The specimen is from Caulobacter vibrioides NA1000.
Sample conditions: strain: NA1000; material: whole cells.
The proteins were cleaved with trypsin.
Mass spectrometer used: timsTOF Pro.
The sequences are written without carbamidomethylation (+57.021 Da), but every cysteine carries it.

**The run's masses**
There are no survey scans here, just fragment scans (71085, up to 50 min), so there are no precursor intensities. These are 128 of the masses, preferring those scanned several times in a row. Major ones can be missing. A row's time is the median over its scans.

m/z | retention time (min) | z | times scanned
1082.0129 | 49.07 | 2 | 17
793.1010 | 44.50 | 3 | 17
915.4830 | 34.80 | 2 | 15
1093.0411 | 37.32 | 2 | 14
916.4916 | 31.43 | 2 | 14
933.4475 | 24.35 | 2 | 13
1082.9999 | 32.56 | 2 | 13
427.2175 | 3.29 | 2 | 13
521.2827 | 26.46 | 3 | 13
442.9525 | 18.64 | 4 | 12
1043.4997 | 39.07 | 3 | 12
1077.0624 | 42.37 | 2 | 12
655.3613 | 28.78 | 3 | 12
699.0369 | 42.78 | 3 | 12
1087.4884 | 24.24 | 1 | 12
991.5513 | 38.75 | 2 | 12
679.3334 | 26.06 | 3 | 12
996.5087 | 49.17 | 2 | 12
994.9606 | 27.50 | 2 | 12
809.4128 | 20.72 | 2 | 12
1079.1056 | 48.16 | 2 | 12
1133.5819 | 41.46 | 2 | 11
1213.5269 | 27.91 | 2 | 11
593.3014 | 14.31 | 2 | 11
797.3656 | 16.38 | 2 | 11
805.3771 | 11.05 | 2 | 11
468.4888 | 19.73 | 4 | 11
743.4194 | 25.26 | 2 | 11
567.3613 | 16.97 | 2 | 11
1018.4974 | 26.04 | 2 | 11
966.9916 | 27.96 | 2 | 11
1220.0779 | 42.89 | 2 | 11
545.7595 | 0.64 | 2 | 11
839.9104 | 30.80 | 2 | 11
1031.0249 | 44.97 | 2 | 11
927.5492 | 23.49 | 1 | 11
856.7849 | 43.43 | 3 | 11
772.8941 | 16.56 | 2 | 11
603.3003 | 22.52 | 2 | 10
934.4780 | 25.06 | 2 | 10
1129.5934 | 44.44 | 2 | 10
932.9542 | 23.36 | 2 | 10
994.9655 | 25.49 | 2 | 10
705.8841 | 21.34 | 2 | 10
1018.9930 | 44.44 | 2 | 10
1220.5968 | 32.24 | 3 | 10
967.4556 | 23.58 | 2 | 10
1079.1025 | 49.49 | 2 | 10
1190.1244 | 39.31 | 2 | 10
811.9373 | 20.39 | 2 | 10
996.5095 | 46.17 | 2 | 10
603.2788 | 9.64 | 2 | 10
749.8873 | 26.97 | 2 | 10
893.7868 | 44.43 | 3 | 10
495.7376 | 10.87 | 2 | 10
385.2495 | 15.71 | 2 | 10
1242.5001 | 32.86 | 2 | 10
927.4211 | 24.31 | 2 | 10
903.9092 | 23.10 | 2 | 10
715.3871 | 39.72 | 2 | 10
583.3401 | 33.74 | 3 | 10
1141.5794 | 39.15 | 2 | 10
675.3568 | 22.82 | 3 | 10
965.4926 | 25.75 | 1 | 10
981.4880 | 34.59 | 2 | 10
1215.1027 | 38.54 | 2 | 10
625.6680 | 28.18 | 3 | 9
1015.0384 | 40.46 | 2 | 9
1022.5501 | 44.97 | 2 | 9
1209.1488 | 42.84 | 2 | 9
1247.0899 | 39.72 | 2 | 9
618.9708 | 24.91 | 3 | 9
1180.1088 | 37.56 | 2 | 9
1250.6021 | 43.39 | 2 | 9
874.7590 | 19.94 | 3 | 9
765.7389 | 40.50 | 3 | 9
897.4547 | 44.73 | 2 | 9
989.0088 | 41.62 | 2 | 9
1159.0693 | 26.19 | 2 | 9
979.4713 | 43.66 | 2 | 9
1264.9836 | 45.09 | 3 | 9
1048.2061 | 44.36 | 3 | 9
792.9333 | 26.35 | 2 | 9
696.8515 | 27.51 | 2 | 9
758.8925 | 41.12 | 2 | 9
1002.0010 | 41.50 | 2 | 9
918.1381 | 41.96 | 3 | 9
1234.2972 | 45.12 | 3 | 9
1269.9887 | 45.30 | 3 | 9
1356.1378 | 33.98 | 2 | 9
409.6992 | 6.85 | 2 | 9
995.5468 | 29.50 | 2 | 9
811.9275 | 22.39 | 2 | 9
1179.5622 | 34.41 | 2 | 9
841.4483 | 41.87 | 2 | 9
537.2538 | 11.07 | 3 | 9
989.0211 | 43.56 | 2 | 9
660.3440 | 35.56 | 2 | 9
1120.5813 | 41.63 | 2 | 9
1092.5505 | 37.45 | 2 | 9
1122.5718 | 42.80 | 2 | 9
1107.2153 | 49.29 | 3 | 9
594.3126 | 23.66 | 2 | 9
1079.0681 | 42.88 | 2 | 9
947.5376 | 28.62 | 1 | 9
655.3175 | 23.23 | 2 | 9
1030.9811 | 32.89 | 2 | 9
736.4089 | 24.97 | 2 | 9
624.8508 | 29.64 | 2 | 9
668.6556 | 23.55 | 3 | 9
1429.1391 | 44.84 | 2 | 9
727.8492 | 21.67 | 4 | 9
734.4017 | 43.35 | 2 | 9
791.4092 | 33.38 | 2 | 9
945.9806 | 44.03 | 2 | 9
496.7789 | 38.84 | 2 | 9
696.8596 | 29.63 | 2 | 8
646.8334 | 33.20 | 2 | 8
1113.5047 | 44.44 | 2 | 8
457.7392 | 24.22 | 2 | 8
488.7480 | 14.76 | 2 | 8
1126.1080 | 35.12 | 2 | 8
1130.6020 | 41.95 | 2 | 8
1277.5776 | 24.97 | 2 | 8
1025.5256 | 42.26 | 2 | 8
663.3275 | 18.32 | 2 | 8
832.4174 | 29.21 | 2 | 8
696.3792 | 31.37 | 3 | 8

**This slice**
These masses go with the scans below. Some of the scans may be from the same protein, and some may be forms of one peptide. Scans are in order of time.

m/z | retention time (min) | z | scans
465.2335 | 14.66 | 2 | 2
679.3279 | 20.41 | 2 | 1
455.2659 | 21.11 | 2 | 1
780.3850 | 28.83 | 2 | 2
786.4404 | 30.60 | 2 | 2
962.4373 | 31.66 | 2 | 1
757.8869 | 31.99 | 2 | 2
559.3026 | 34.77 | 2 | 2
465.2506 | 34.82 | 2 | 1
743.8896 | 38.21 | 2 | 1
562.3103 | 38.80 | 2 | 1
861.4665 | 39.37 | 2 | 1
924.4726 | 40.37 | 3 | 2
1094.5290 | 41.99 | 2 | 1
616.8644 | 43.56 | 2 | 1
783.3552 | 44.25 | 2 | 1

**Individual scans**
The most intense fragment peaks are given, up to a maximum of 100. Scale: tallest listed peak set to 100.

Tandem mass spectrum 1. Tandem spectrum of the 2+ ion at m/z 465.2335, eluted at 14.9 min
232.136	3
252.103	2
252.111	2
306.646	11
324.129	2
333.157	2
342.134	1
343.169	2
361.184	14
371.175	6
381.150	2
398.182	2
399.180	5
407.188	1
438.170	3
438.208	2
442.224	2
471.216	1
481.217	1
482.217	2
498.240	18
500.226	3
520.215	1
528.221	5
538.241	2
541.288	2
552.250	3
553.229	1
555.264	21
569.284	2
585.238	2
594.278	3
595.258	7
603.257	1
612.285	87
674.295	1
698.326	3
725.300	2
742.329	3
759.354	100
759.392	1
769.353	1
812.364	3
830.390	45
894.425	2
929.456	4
Peaks accounted for: 361.184 (y3 +EGR), 498.240 (y4 +H), 555.264 (y5 +G), 612.285 (y6 +G), 306.646 (y6++), 759.354 (y7 +F), 830.390 (y8 +A), 569.284 (b6), 698.326 (b7 +E), 343.169 (y3-H2O), 481.217 (y4-NH3), 538.241 (y5-NH3), 594.278 (y6-H2O), 595.258 (y6-NH3), 742.329 (y7-NH3), 371.175 (y7-H2O++), 407.188 (y8-NH3++), 541.288 (a6), 929.456 (p), 252.111 (int GGH), 324.129 (int GHE), 333.157 (int AFGG), 381.150 (int GGHE), 399.180 (int FGGH)
Possible identities:
1) VAFGGHEGR [99%]
From: S-adenosylmethionine:tRNA ribosyltransferase-isomerase (queA, B8GVF3)

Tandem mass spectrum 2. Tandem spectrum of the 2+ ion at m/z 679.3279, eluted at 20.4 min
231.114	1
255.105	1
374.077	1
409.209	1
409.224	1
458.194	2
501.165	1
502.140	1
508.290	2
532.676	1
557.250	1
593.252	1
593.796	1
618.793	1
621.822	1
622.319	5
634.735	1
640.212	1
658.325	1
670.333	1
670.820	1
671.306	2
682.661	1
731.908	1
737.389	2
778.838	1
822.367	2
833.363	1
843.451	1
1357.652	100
Peaks accounted for: 409.224 (y3 +YAR), 508.290 (y4 +V), 737.389 (y6 +QT), 621.822 (y10++), 458.194 (b4), 255.105 (b2-NH3), 670.333 (p-H2O++), 670.820 (p-NH3++), 1357.652 (p)
Possible identities:
1) DRADYQTVYAR [90%]
From: S-adenosylmethionine:tRNA ribosyltransferase-isomerase (queA, B8GVF3)

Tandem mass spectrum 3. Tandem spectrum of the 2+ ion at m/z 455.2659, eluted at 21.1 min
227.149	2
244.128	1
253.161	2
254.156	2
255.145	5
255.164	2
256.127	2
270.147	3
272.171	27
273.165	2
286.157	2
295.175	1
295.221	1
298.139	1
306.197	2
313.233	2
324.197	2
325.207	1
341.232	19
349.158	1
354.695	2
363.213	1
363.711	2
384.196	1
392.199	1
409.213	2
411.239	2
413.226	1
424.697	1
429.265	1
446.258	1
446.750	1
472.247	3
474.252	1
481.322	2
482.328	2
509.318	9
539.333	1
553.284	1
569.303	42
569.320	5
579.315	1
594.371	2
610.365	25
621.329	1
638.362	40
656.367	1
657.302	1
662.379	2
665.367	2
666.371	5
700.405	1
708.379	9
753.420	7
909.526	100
Peaks accounted for: 272.171 (y2 +PR), 472.247 (y4 +AE), 569.303 (y5 +P), 363.213 (y6++ +R), 341.232 (b3 +ALR), 509.318 (b5 +PA), 255.164 (b5++), 638.362 (b6 +E), 255.145 (y2-NH3), 708.379 (y6-NH3), 354.695 (y6-NH3++), 411.239 (y7-NH3++), 324.197 (b3-NH3), 621.329 (b6-NH3), 313.233 (a3), 481.322 (a5), 610.365 (a6), 446.258 (p-H2O++), 446.750 (p-NH3++), 909.526 (p), 298.139 (int PAE)
Possible identities:
1) ALRPAEPR [99%]
From: S-adenosylmethionine:tRNA ribosyltransferase-isomerase (queA, B8GVF3)

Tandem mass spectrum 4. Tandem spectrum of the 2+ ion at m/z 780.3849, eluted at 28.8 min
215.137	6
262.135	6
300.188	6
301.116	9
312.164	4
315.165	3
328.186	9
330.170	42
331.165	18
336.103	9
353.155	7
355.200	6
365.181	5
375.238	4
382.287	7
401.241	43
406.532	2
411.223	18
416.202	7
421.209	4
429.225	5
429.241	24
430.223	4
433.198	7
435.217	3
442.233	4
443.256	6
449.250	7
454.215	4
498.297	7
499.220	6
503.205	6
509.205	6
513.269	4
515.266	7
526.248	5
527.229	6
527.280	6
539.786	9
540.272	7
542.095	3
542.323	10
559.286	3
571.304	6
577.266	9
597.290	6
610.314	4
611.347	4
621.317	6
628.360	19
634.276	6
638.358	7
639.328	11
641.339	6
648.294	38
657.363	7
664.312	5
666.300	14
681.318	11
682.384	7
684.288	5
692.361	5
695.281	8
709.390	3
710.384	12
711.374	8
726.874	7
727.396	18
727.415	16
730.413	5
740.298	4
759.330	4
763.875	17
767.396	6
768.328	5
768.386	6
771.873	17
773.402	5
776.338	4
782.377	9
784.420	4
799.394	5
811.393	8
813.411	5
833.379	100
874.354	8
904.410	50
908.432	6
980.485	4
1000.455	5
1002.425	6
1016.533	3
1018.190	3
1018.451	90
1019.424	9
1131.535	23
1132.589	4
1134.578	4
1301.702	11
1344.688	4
Peaks accounted for: 262.135 (y2 +DK), 433.198 (y4 +GN), 648.294 (y6 +SQ), 776.338 (y7 +Q), 833.379 (y8 +G), 904.410 (y9 +A), 1018.451 (y10 +N), 1131.535 (y11 +L), 215.137 (b2 +TL), 330.170 (b3 +D), 429.241 (b4 +V), 542.323 (b5 +L), 727.396 (b7 +NA), 784.420 (b8 +G), 759.330 (y7-NH3), 1000.455 (y10-H2O), 664.312 (y13-H2O++), 411.223 (b4-H2O), 638.358 (b6-H2O), 639.328 (b6-NH3), 709.390 (b7-H2O), 710.384 (b7-NH3), 767.396 (b8-NH3), 401.241 (a4), 771.873 (p-NH3++), 328.186 (int LDV)
Possible identities:
1) TLDVLNAGQSQGNDK [99%]
From: Zinc-dependent metalloprotease, MMP subfamily 2 (CCNA_03467, A0A0H3CF07)

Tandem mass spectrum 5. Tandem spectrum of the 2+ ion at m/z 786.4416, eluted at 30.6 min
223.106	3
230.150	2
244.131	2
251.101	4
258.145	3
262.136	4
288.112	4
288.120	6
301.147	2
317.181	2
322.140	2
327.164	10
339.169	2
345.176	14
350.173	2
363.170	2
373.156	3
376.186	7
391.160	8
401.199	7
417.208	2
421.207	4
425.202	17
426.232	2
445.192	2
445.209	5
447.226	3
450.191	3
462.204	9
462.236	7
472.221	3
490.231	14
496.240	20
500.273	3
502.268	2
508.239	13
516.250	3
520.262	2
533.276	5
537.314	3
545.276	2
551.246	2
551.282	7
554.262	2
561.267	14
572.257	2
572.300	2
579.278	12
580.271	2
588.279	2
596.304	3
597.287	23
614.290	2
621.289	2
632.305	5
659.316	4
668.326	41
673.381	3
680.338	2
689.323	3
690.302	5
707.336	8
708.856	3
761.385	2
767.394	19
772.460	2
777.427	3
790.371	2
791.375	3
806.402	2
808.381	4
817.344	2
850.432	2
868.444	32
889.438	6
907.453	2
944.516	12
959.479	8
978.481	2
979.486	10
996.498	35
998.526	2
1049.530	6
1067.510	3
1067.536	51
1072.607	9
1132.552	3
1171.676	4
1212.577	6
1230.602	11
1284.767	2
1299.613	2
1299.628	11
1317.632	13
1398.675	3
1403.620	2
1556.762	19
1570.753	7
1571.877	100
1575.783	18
Peaks accounted for: 447.226 (y4), 772.460 (y7 +VLL), 944.516 (y9 +GD), 1072.607 (y10 +K), 1171.676 (y11 +V), 1284.767 (y12 +I), 288.120 (b3 +TGE), 401.199 (b4 +I), 500.273 (b5 +V), 777.427 (p-H2O++), 1571.877 (p)
Possible identities:
1) TGEIVKGDVLLGSQR [90%]
From: Zinc-dependent metalloprotease, MMP subfamily 2 (CCNA_03467, A0A0H3CF07)

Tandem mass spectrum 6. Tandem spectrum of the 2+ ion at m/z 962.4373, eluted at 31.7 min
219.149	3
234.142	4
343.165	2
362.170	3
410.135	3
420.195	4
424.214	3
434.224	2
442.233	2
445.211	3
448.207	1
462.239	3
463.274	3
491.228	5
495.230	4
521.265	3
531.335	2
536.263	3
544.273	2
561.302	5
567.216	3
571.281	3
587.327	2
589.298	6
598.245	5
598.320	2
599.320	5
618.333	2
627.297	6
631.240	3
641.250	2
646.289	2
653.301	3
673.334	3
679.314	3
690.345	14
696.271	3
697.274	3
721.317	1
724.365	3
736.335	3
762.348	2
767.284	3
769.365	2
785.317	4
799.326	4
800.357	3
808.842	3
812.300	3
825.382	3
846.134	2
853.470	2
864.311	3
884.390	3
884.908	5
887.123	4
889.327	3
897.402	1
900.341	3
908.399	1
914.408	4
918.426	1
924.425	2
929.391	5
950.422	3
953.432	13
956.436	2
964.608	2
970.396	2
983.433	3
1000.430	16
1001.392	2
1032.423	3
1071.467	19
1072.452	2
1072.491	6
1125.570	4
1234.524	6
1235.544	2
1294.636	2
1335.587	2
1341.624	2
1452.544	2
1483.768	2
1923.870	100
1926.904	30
Peaks accounted for: 234.142 (y2 +SK), 434.224 (y4 +EA), 571.281 (y5 +H), 800.357 (y8 +GDG), 929.391 (y9 +E), 1000.430 (y10 +A), 1071.467 (y11 +A), 1234.524 (y12 +Y), 1335.587 (y13 +T), 799.326 (y15++ +DF), 884.390 (y17++ +GI), 442.233 (b5), 589.298 (b6 +F), 690.345 (b7 +T), 424.214 (b5-H2O), 561.302 (a6), 953.432 (p-H2O++), 1923.870 (p)
Possible identities:
1) VGGIDFTYAAEGDGHEASK [99%]
From: Zinc-dependent metalloprotease, MMP subfamily 2 (CCNA_03467, A0A0H3CF07)

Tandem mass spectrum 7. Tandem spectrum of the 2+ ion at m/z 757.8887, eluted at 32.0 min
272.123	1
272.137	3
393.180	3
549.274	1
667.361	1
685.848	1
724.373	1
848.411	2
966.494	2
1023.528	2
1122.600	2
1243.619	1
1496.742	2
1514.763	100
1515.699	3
Peaks accounted for: 393.180 (y3 +MDK), 549.274 (y5 +GV), 848.411 (y8 +GLE), 1243.619 (y12), 272.137 (b2 +RD), 667.361 (b6), 724.373 (b7 +G), 966.494 (b9 +LE), 1023.528 (b10 +G), 1122.600 (b11 +V), 1514.763 (p)
Possible identities:
1) RDPGQLGLEGVMDK [90%]
From: Zinc-dependent metalloprotease, MMP subfamily 2 (CCNA_03467, A0A0H3CF07)

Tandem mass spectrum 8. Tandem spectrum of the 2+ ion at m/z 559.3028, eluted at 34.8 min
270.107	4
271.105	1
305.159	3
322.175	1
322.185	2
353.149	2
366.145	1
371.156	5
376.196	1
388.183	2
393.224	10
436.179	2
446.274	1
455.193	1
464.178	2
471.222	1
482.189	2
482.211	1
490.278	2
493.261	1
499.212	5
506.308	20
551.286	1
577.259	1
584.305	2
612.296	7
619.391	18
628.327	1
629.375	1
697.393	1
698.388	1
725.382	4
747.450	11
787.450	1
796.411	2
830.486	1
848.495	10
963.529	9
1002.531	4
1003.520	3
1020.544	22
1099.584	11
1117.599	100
Peaks accounted for: 322.185 (y2 +FR), 393.224 (y3 +A), 506.308 (y4 +I), 619.391 (y5 +I), 747.450 (y6 +Q), 848.495 (y7 +T), 963.529 (y8 +D), 1020.544 (y9 +G), 270.107 (b3 +PGD), 371.156 (b4 +T), 499.212 (b5 +Q), 612.296 (b6 +I), 725.382 (b7 +I), 796.411 (b8 +A), 305.159 (y2-NH3), 376.196 (y3-NH3), 830.486 (y7-H2O), 1002.531 (y9-H2O), 1003.520 (y9-NH3), 353.149 (b4-H2O), 482.189 (b5-NH3), 471.222 (a5), 584.305 (a6), 1117.599 (p)
Possible identities:
1) PGDTQIIAFR [99%]
From: Zinc-dependent metalloprotease, MMP subfamily 2 (CCNA_03467, A0A0H3CF07)

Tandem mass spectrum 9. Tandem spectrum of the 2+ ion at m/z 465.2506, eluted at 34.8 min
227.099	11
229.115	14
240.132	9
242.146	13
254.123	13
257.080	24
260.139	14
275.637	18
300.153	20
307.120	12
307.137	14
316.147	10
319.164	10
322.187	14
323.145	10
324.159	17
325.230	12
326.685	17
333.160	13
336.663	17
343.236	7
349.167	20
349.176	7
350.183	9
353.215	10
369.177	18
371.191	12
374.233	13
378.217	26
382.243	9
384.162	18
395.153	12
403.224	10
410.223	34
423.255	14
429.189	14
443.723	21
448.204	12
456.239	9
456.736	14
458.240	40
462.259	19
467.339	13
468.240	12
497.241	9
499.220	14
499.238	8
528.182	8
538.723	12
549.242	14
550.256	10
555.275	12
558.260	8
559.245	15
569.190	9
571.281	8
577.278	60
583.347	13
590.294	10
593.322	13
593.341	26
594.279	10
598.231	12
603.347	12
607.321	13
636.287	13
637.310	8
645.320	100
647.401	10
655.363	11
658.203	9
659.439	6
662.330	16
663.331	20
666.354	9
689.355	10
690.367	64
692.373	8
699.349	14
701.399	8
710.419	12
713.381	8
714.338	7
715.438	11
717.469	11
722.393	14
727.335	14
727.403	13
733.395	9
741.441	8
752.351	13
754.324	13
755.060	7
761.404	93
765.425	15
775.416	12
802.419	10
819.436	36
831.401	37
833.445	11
Peaks accounted for: 349.176 (y3 +SDK), 462.259 (y4 +L), 577.278 (y5 +D), 690.367 (y6 +L), 761.404 (y7 +A), 240.132 (b3 +PAA), 353.215 (b4 +L), 468.240 (b5 +D), 456.239 (p-H2O++), 456.736 (p-NH3++)
Possible identities:
1) PAALDLSDK [98%]
From: Zinc-dependent metalloprotease, MMP subfamily 2 (CCNA_03467, A0A0H3CF07)

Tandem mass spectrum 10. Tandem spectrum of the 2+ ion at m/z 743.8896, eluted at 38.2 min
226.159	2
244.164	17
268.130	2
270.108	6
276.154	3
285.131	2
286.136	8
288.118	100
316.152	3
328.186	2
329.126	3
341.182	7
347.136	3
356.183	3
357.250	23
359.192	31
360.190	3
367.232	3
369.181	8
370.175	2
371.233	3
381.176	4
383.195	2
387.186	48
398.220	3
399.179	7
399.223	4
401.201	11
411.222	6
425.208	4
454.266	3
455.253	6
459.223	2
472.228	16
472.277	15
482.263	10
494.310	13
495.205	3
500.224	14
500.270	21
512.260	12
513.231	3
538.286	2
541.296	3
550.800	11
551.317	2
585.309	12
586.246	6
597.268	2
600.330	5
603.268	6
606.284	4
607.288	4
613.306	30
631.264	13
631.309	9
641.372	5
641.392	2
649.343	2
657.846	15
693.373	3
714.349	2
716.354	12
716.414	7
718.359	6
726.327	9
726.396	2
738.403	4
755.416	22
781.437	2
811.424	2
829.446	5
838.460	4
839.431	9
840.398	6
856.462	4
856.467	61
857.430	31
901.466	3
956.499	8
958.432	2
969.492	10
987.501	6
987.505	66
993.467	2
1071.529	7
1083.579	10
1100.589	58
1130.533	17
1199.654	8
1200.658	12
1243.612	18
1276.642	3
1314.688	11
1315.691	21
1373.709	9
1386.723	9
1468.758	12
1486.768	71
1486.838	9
Peaks accounted for: 244.164 (y2 +PK), 357.250 (y3 +L), 494.310 (y4 +H), 641.372 (y5 +F), 755.416 (y6 +N), 856.467 (y7 +T), 987.505 (y8 +M), 1100.589 (y9 +L), 550.800 (y9++), 1199.654 (y10 +V), 600.330 (y10++), 1314.688 (y11 +D), 657.846 (y11++), 693.373 (y12++ +A), 288.118 (b3 +TAD), 387.186 (b4 +V), 500.270 (b5 +L), 631.309 (b6 +M), 993.467 (b9 +TNF), 1130.533 (b10 +H), 1243.612 (b11 +L), 838.460 (y7-H2O), 839.431 (y7-NH3), 969.492 (y8-H2O), 270.108 (b3-H2O), 369.181 (b4-H2O), 482.263 (b5-H2O), 613.306 (b6-H2O), 714.349 (b7-H2O), 359.192 (a4), 472.277 (a5), 1486.768 (p), 286.136 (int ADV), 328.186 (int DVL), 329.126 (int MTN-H2O), 347.136 (int MTN), 398.220 (int FHL), 399.179 (int NFH), 399.223 (int ADVL), 459.223 (int DVLM), 500.224 (int TNFH), 512.260 (int NFHL)
Possible identities:
1) TADVLMTNFHLPK [99%]
From: S-adenosylmethionine:tRNA ribosyltransferase-isomerase (queA, B8GVF3)

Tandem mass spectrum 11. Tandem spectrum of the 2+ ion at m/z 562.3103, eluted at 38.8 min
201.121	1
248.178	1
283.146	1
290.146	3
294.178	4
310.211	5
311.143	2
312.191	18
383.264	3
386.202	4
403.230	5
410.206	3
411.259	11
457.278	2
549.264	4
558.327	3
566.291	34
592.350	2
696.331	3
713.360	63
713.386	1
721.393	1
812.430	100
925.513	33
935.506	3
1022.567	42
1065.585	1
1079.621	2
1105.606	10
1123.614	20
Peaks accounted for: 290.146 (y2 +DR), 403.230 (y3 +I), 566.291 (y4 +Y), 713.360 (y5 +F), 812.430 (y6 +V), 925.513 (y7 +I), 1022.567 (y8 +P), 312.191 (b3 +TPI), 411.259 (b4 +V), 558.327 (b5 +F), 721.393 (b6 +Y), 386.202 (y3-NH3), 549.264 (y4-NH3), 696.331 (y5-NH3), 294.178 (b3-H2O), 383.264 (a4), 1123.614 (p), 310.211 (int PIV), 410.206 (int VFY), 457.278 (int PIVF)
Possible identities:
1) TPIVFYIDR [99%]
From: Zinc-dependent metalloprotease, MMP subfamily 2 (CCNA_03467, A0A0H3CF07)

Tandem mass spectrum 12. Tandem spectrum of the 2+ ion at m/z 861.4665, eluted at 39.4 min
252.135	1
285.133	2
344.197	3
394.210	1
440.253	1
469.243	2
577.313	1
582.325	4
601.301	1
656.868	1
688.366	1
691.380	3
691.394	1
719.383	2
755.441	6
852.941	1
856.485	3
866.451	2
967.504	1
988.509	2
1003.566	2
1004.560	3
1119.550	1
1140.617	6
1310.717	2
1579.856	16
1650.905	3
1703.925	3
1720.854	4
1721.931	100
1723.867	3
Peaks accounted for: 755.441 (y6), 856.485 (y7 +T), 1003.566 (y8 +F), 1140.617 (y9 +H), 1310.717 (y11 +GL), 691.380 (y12++ +A), 1579.856 (y14 +PT), 1650.905 (y15 +A), 469.243 (b6), 582.325 (b7 +L), 719.383 (b8 +H), 866.451 (b9 +F), 967.504 (b10 +T), 394.210 (b5-H2O), 852.941 (p-NH3++), 1721.931 (p), 440.253 (int TPQL), 577.313 (int PTAGLH)
Possible identities:
1) AAPTAGLHFTPQLLER [99%]
From: S-adenosylmethionine:tRNA ribosyltransferase-isomerase (queA, B8GVF3)

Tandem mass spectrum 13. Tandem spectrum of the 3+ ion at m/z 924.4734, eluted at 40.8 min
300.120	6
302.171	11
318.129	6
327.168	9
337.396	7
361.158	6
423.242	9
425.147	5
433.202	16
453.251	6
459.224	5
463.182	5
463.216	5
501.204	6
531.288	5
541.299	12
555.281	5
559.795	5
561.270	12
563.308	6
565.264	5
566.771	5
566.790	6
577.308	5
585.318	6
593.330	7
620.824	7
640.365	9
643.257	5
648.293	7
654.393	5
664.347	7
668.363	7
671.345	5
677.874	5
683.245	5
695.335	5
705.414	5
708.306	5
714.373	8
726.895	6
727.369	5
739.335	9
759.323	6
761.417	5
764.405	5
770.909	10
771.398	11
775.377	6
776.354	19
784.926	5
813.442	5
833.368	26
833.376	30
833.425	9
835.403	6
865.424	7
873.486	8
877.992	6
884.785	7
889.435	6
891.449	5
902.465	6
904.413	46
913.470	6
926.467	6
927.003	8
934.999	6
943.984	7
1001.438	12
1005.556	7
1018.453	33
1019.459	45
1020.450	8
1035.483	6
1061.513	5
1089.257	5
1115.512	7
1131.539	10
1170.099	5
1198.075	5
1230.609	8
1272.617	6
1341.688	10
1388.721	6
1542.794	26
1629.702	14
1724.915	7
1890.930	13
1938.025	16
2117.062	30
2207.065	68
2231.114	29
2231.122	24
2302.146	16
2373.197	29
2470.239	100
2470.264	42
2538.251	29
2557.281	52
Compared with scan 4, the neutral mass is about 1211.64 Da heavier. Recurring here: that scan's y4, y6, y7, y8, y9, y10 and y11.
Peaks accounted for: 433.202 (y4), 648.293 (y6 +SQ), 776.354 (y7 +Q), 833.376 (y8 +G), 904.413 (y9 +A), 1018.453 (y10 +N), 1131.539 (y11 +L), 1230.609 (y12 +V), 2231.114 (y21), 2302.146 (y22 +A), 2373.197 (y23 +A), 2470.239 (y24 +P), 2557.281 (y25 +S), 302.171 (b3 +TLS), 541.299 (b6 +PAA), 771.398 (b15++), 1170.099 (b23++), 759.323 (y7-NH3), 1001.438 (y10-NH3), 327.168 (int SPAA)
Possible identities:
1) TLSPAALDLSDKTLDVLNAGQSQGNDK [99%]
From: Zinc-dependent metalloprotease, MMP subfamily 2 (CCNA_03467, A0A0H3CF07)

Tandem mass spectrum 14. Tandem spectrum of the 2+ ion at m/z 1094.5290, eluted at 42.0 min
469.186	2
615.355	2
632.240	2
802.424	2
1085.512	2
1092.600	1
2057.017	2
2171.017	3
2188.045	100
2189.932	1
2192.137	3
Peaks accounted for: 615.355 (y6), 2057.017 (y19), 469.186 (b4), 632.240 (b5 +Y), 1085.512 (p-H2O++), 2188.045 (p)
Possible identities:
1) MHAEYGQVTQEIADALNAAR [60%]
From: S-adenosylmethionine:tRNA ribosyltransferase-isomerase (queA, B8GVF3), if the peptide is right

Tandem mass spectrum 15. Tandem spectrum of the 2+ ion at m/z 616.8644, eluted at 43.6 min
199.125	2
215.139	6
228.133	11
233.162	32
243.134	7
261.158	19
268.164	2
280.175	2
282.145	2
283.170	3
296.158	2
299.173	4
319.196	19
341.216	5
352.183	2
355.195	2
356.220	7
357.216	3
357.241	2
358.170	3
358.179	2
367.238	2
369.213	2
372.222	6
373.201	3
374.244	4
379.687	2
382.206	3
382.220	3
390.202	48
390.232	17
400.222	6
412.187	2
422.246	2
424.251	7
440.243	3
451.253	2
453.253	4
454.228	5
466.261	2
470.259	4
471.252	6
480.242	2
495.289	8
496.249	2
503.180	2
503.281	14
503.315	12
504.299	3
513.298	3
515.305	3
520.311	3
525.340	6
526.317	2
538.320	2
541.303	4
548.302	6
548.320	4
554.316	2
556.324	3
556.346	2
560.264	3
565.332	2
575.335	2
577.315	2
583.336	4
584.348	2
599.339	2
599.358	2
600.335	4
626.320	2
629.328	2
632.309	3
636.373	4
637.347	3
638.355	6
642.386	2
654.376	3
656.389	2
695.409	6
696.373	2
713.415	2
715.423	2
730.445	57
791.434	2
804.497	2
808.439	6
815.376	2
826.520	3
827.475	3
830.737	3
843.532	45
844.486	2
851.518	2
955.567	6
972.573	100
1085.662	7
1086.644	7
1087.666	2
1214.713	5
Peaks accounted for: 319.196 (y3 +TAK), 390.232 (y4 +A), 503.315 (y5 +L), 730.445 (y7 +LN), 843.532 (y8 +L), 972.573 (y9 +E), 1085.662 (y10 +I), 261.158 (b2 +FI), 390.202 (b3 +E), 503.281 (b4 +L), 372.222 (y4-H2O), 373.201 (y4-NH3), 599.358 (y6-H2O), 600.335 (y6-NH3), 713.415 (y7-NH3), 357.216 (y7-NH3++), 233.162 (a2), 215.139 (int IE-CO), 228.133 (int LN), 243.134 (int IE), 299.173 (int NLA), 341.216 (int LLN), 356.220 (int IEL), 470.259 (int ELLN)
Possible identities:
1) FIELLNLATAK [99%]
From: Uncharacterized protein (CCNA_01142, A0A0H3C7E6)

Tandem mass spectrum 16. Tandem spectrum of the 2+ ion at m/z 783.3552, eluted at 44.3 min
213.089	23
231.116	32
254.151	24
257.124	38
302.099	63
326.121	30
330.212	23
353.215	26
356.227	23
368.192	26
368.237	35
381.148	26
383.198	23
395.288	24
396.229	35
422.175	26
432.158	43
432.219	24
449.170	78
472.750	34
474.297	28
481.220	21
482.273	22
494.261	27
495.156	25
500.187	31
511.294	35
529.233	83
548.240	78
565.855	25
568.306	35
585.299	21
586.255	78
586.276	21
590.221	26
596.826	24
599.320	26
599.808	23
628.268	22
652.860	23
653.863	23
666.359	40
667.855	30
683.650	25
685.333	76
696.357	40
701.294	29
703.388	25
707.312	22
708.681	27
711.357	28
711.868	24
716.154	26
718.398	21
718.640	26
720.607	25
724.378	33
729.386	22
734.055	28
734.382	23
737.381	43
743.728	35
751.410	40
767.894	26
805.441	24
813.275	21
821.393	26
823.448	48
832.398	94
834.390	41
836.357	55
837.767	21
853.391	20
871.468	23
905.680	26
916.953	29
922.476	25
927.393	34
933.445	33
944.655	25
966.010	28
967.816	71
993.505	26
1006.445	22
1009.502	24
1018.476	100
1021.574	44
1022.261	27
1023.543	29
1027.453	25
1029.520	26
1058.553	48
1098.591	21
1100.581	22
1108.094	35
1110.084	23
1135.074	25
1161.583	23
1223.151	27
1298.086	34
Peaks accounted for: 257.124 (y2 +TH), 529.233 (y6), 586.255 (y7 +G), 685.333 (y8 +V), 832.398 (y9 +F), 1018.476 (y10 +W), 302.099 (b3 +DEG), 449.170 (b4 +F), 548.240 (b5 +V)
Possible identities:
1) DEGFVWFVGGGASTH [99%]
From: Uncharacterized protein (CCNA_01142, A0A0H3C7E6)

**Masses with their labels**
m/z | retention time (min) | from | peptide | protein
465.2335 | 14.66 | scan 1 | VAFGGHEGR | queA
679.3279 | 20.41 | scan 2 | DRADYQTVYAR | queA
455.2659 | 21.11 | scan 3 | ALRPAEPR | queA
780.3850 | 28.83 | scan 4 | TLDVLNAGQSQGNDK | Zinc-dependent metalloprotease, MMP subfamily 2 (A0A0H3CF07)
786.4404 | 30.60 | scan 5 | TGEIVKGDVLLGSQR | Zinc-dependent metalloprotease, MMP subfamily 2 (A0A0H3CF07)
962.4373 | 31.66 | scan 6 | VGGIDFTYAAEGDGHEASK | Zinc-dependent metalloprotease, MMP subfamily 2 (A0A0H3CF07)
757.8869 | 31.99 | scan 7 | RDPGQLGLEGVMDK | Zinc-dependent metalloprotease, MMP subfamily 2 (A0A0H3CF07)
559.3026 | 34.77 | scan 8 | PGDTQIIAFR | Zinc-dependent metalloprotease, MMP subfamily 2 (A0A0H3CF07)
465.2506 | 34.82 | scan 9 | PAALDLSDK | Zinc-dependent metalloprotease, MMP subfamily 2 (A0A0H3CF07)
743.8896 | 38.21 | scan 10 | TADVLMTNFHLPK | queA
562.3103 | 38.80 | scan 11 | TPIVFYIDR | Zinc-dependent metalloprotease, MMP subfamily 2 (A0A0H3CF07)
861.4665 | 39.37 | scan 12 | AAPTAGLHFTPQLLER | queA
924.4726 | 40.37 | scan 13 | TLSPAALDLSDKTLDVLNAGQSQGNDK | Zinc-dependent metalloprotease, MMP subfamily 2 (A0A0H3CF07)
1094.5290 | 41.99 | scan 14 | MHAEYGQVTQEIADALNAAR (uncertain) | queA, if the peptide is right
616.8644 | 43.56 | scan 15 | FIELLNLATAK | Uncharacterized protein (A0A0H3C7E6)
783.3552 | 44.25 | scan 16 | DEGFVWFVGGGASTH | Uncharacterized protein (A0A0H3C7E6)

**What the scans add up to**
- Scans 1, 2, 3, 10 and 12: 5 peptides of S-adenosylmethionine:tRNA ribosyltransferase-isomerase (queA, B8GVF3). These scans cover residues 16-23, 115-123, 180-190, 196-211 and 309-321 of its 366 residues. Scan 14 may belong here too.
- Scans 4, 5, 6, 7, 8, 9, 11 and 13: 8 peptides of Zinc-dependent metalloprotease, MMP subfamily 2 (CCNA_03467, A0A0H3CF07). These scans cover residues 99-108, 301-309, 379-393, 598-616, 633-659 and 704-717 of its 834 residues.
- Scans 15 and 16: 2 peptides of Uncharacterized protein (CCNA_01142, A0A0H3C7E6). These scans cover residues 115-125 and 144-158 of its 158 residues.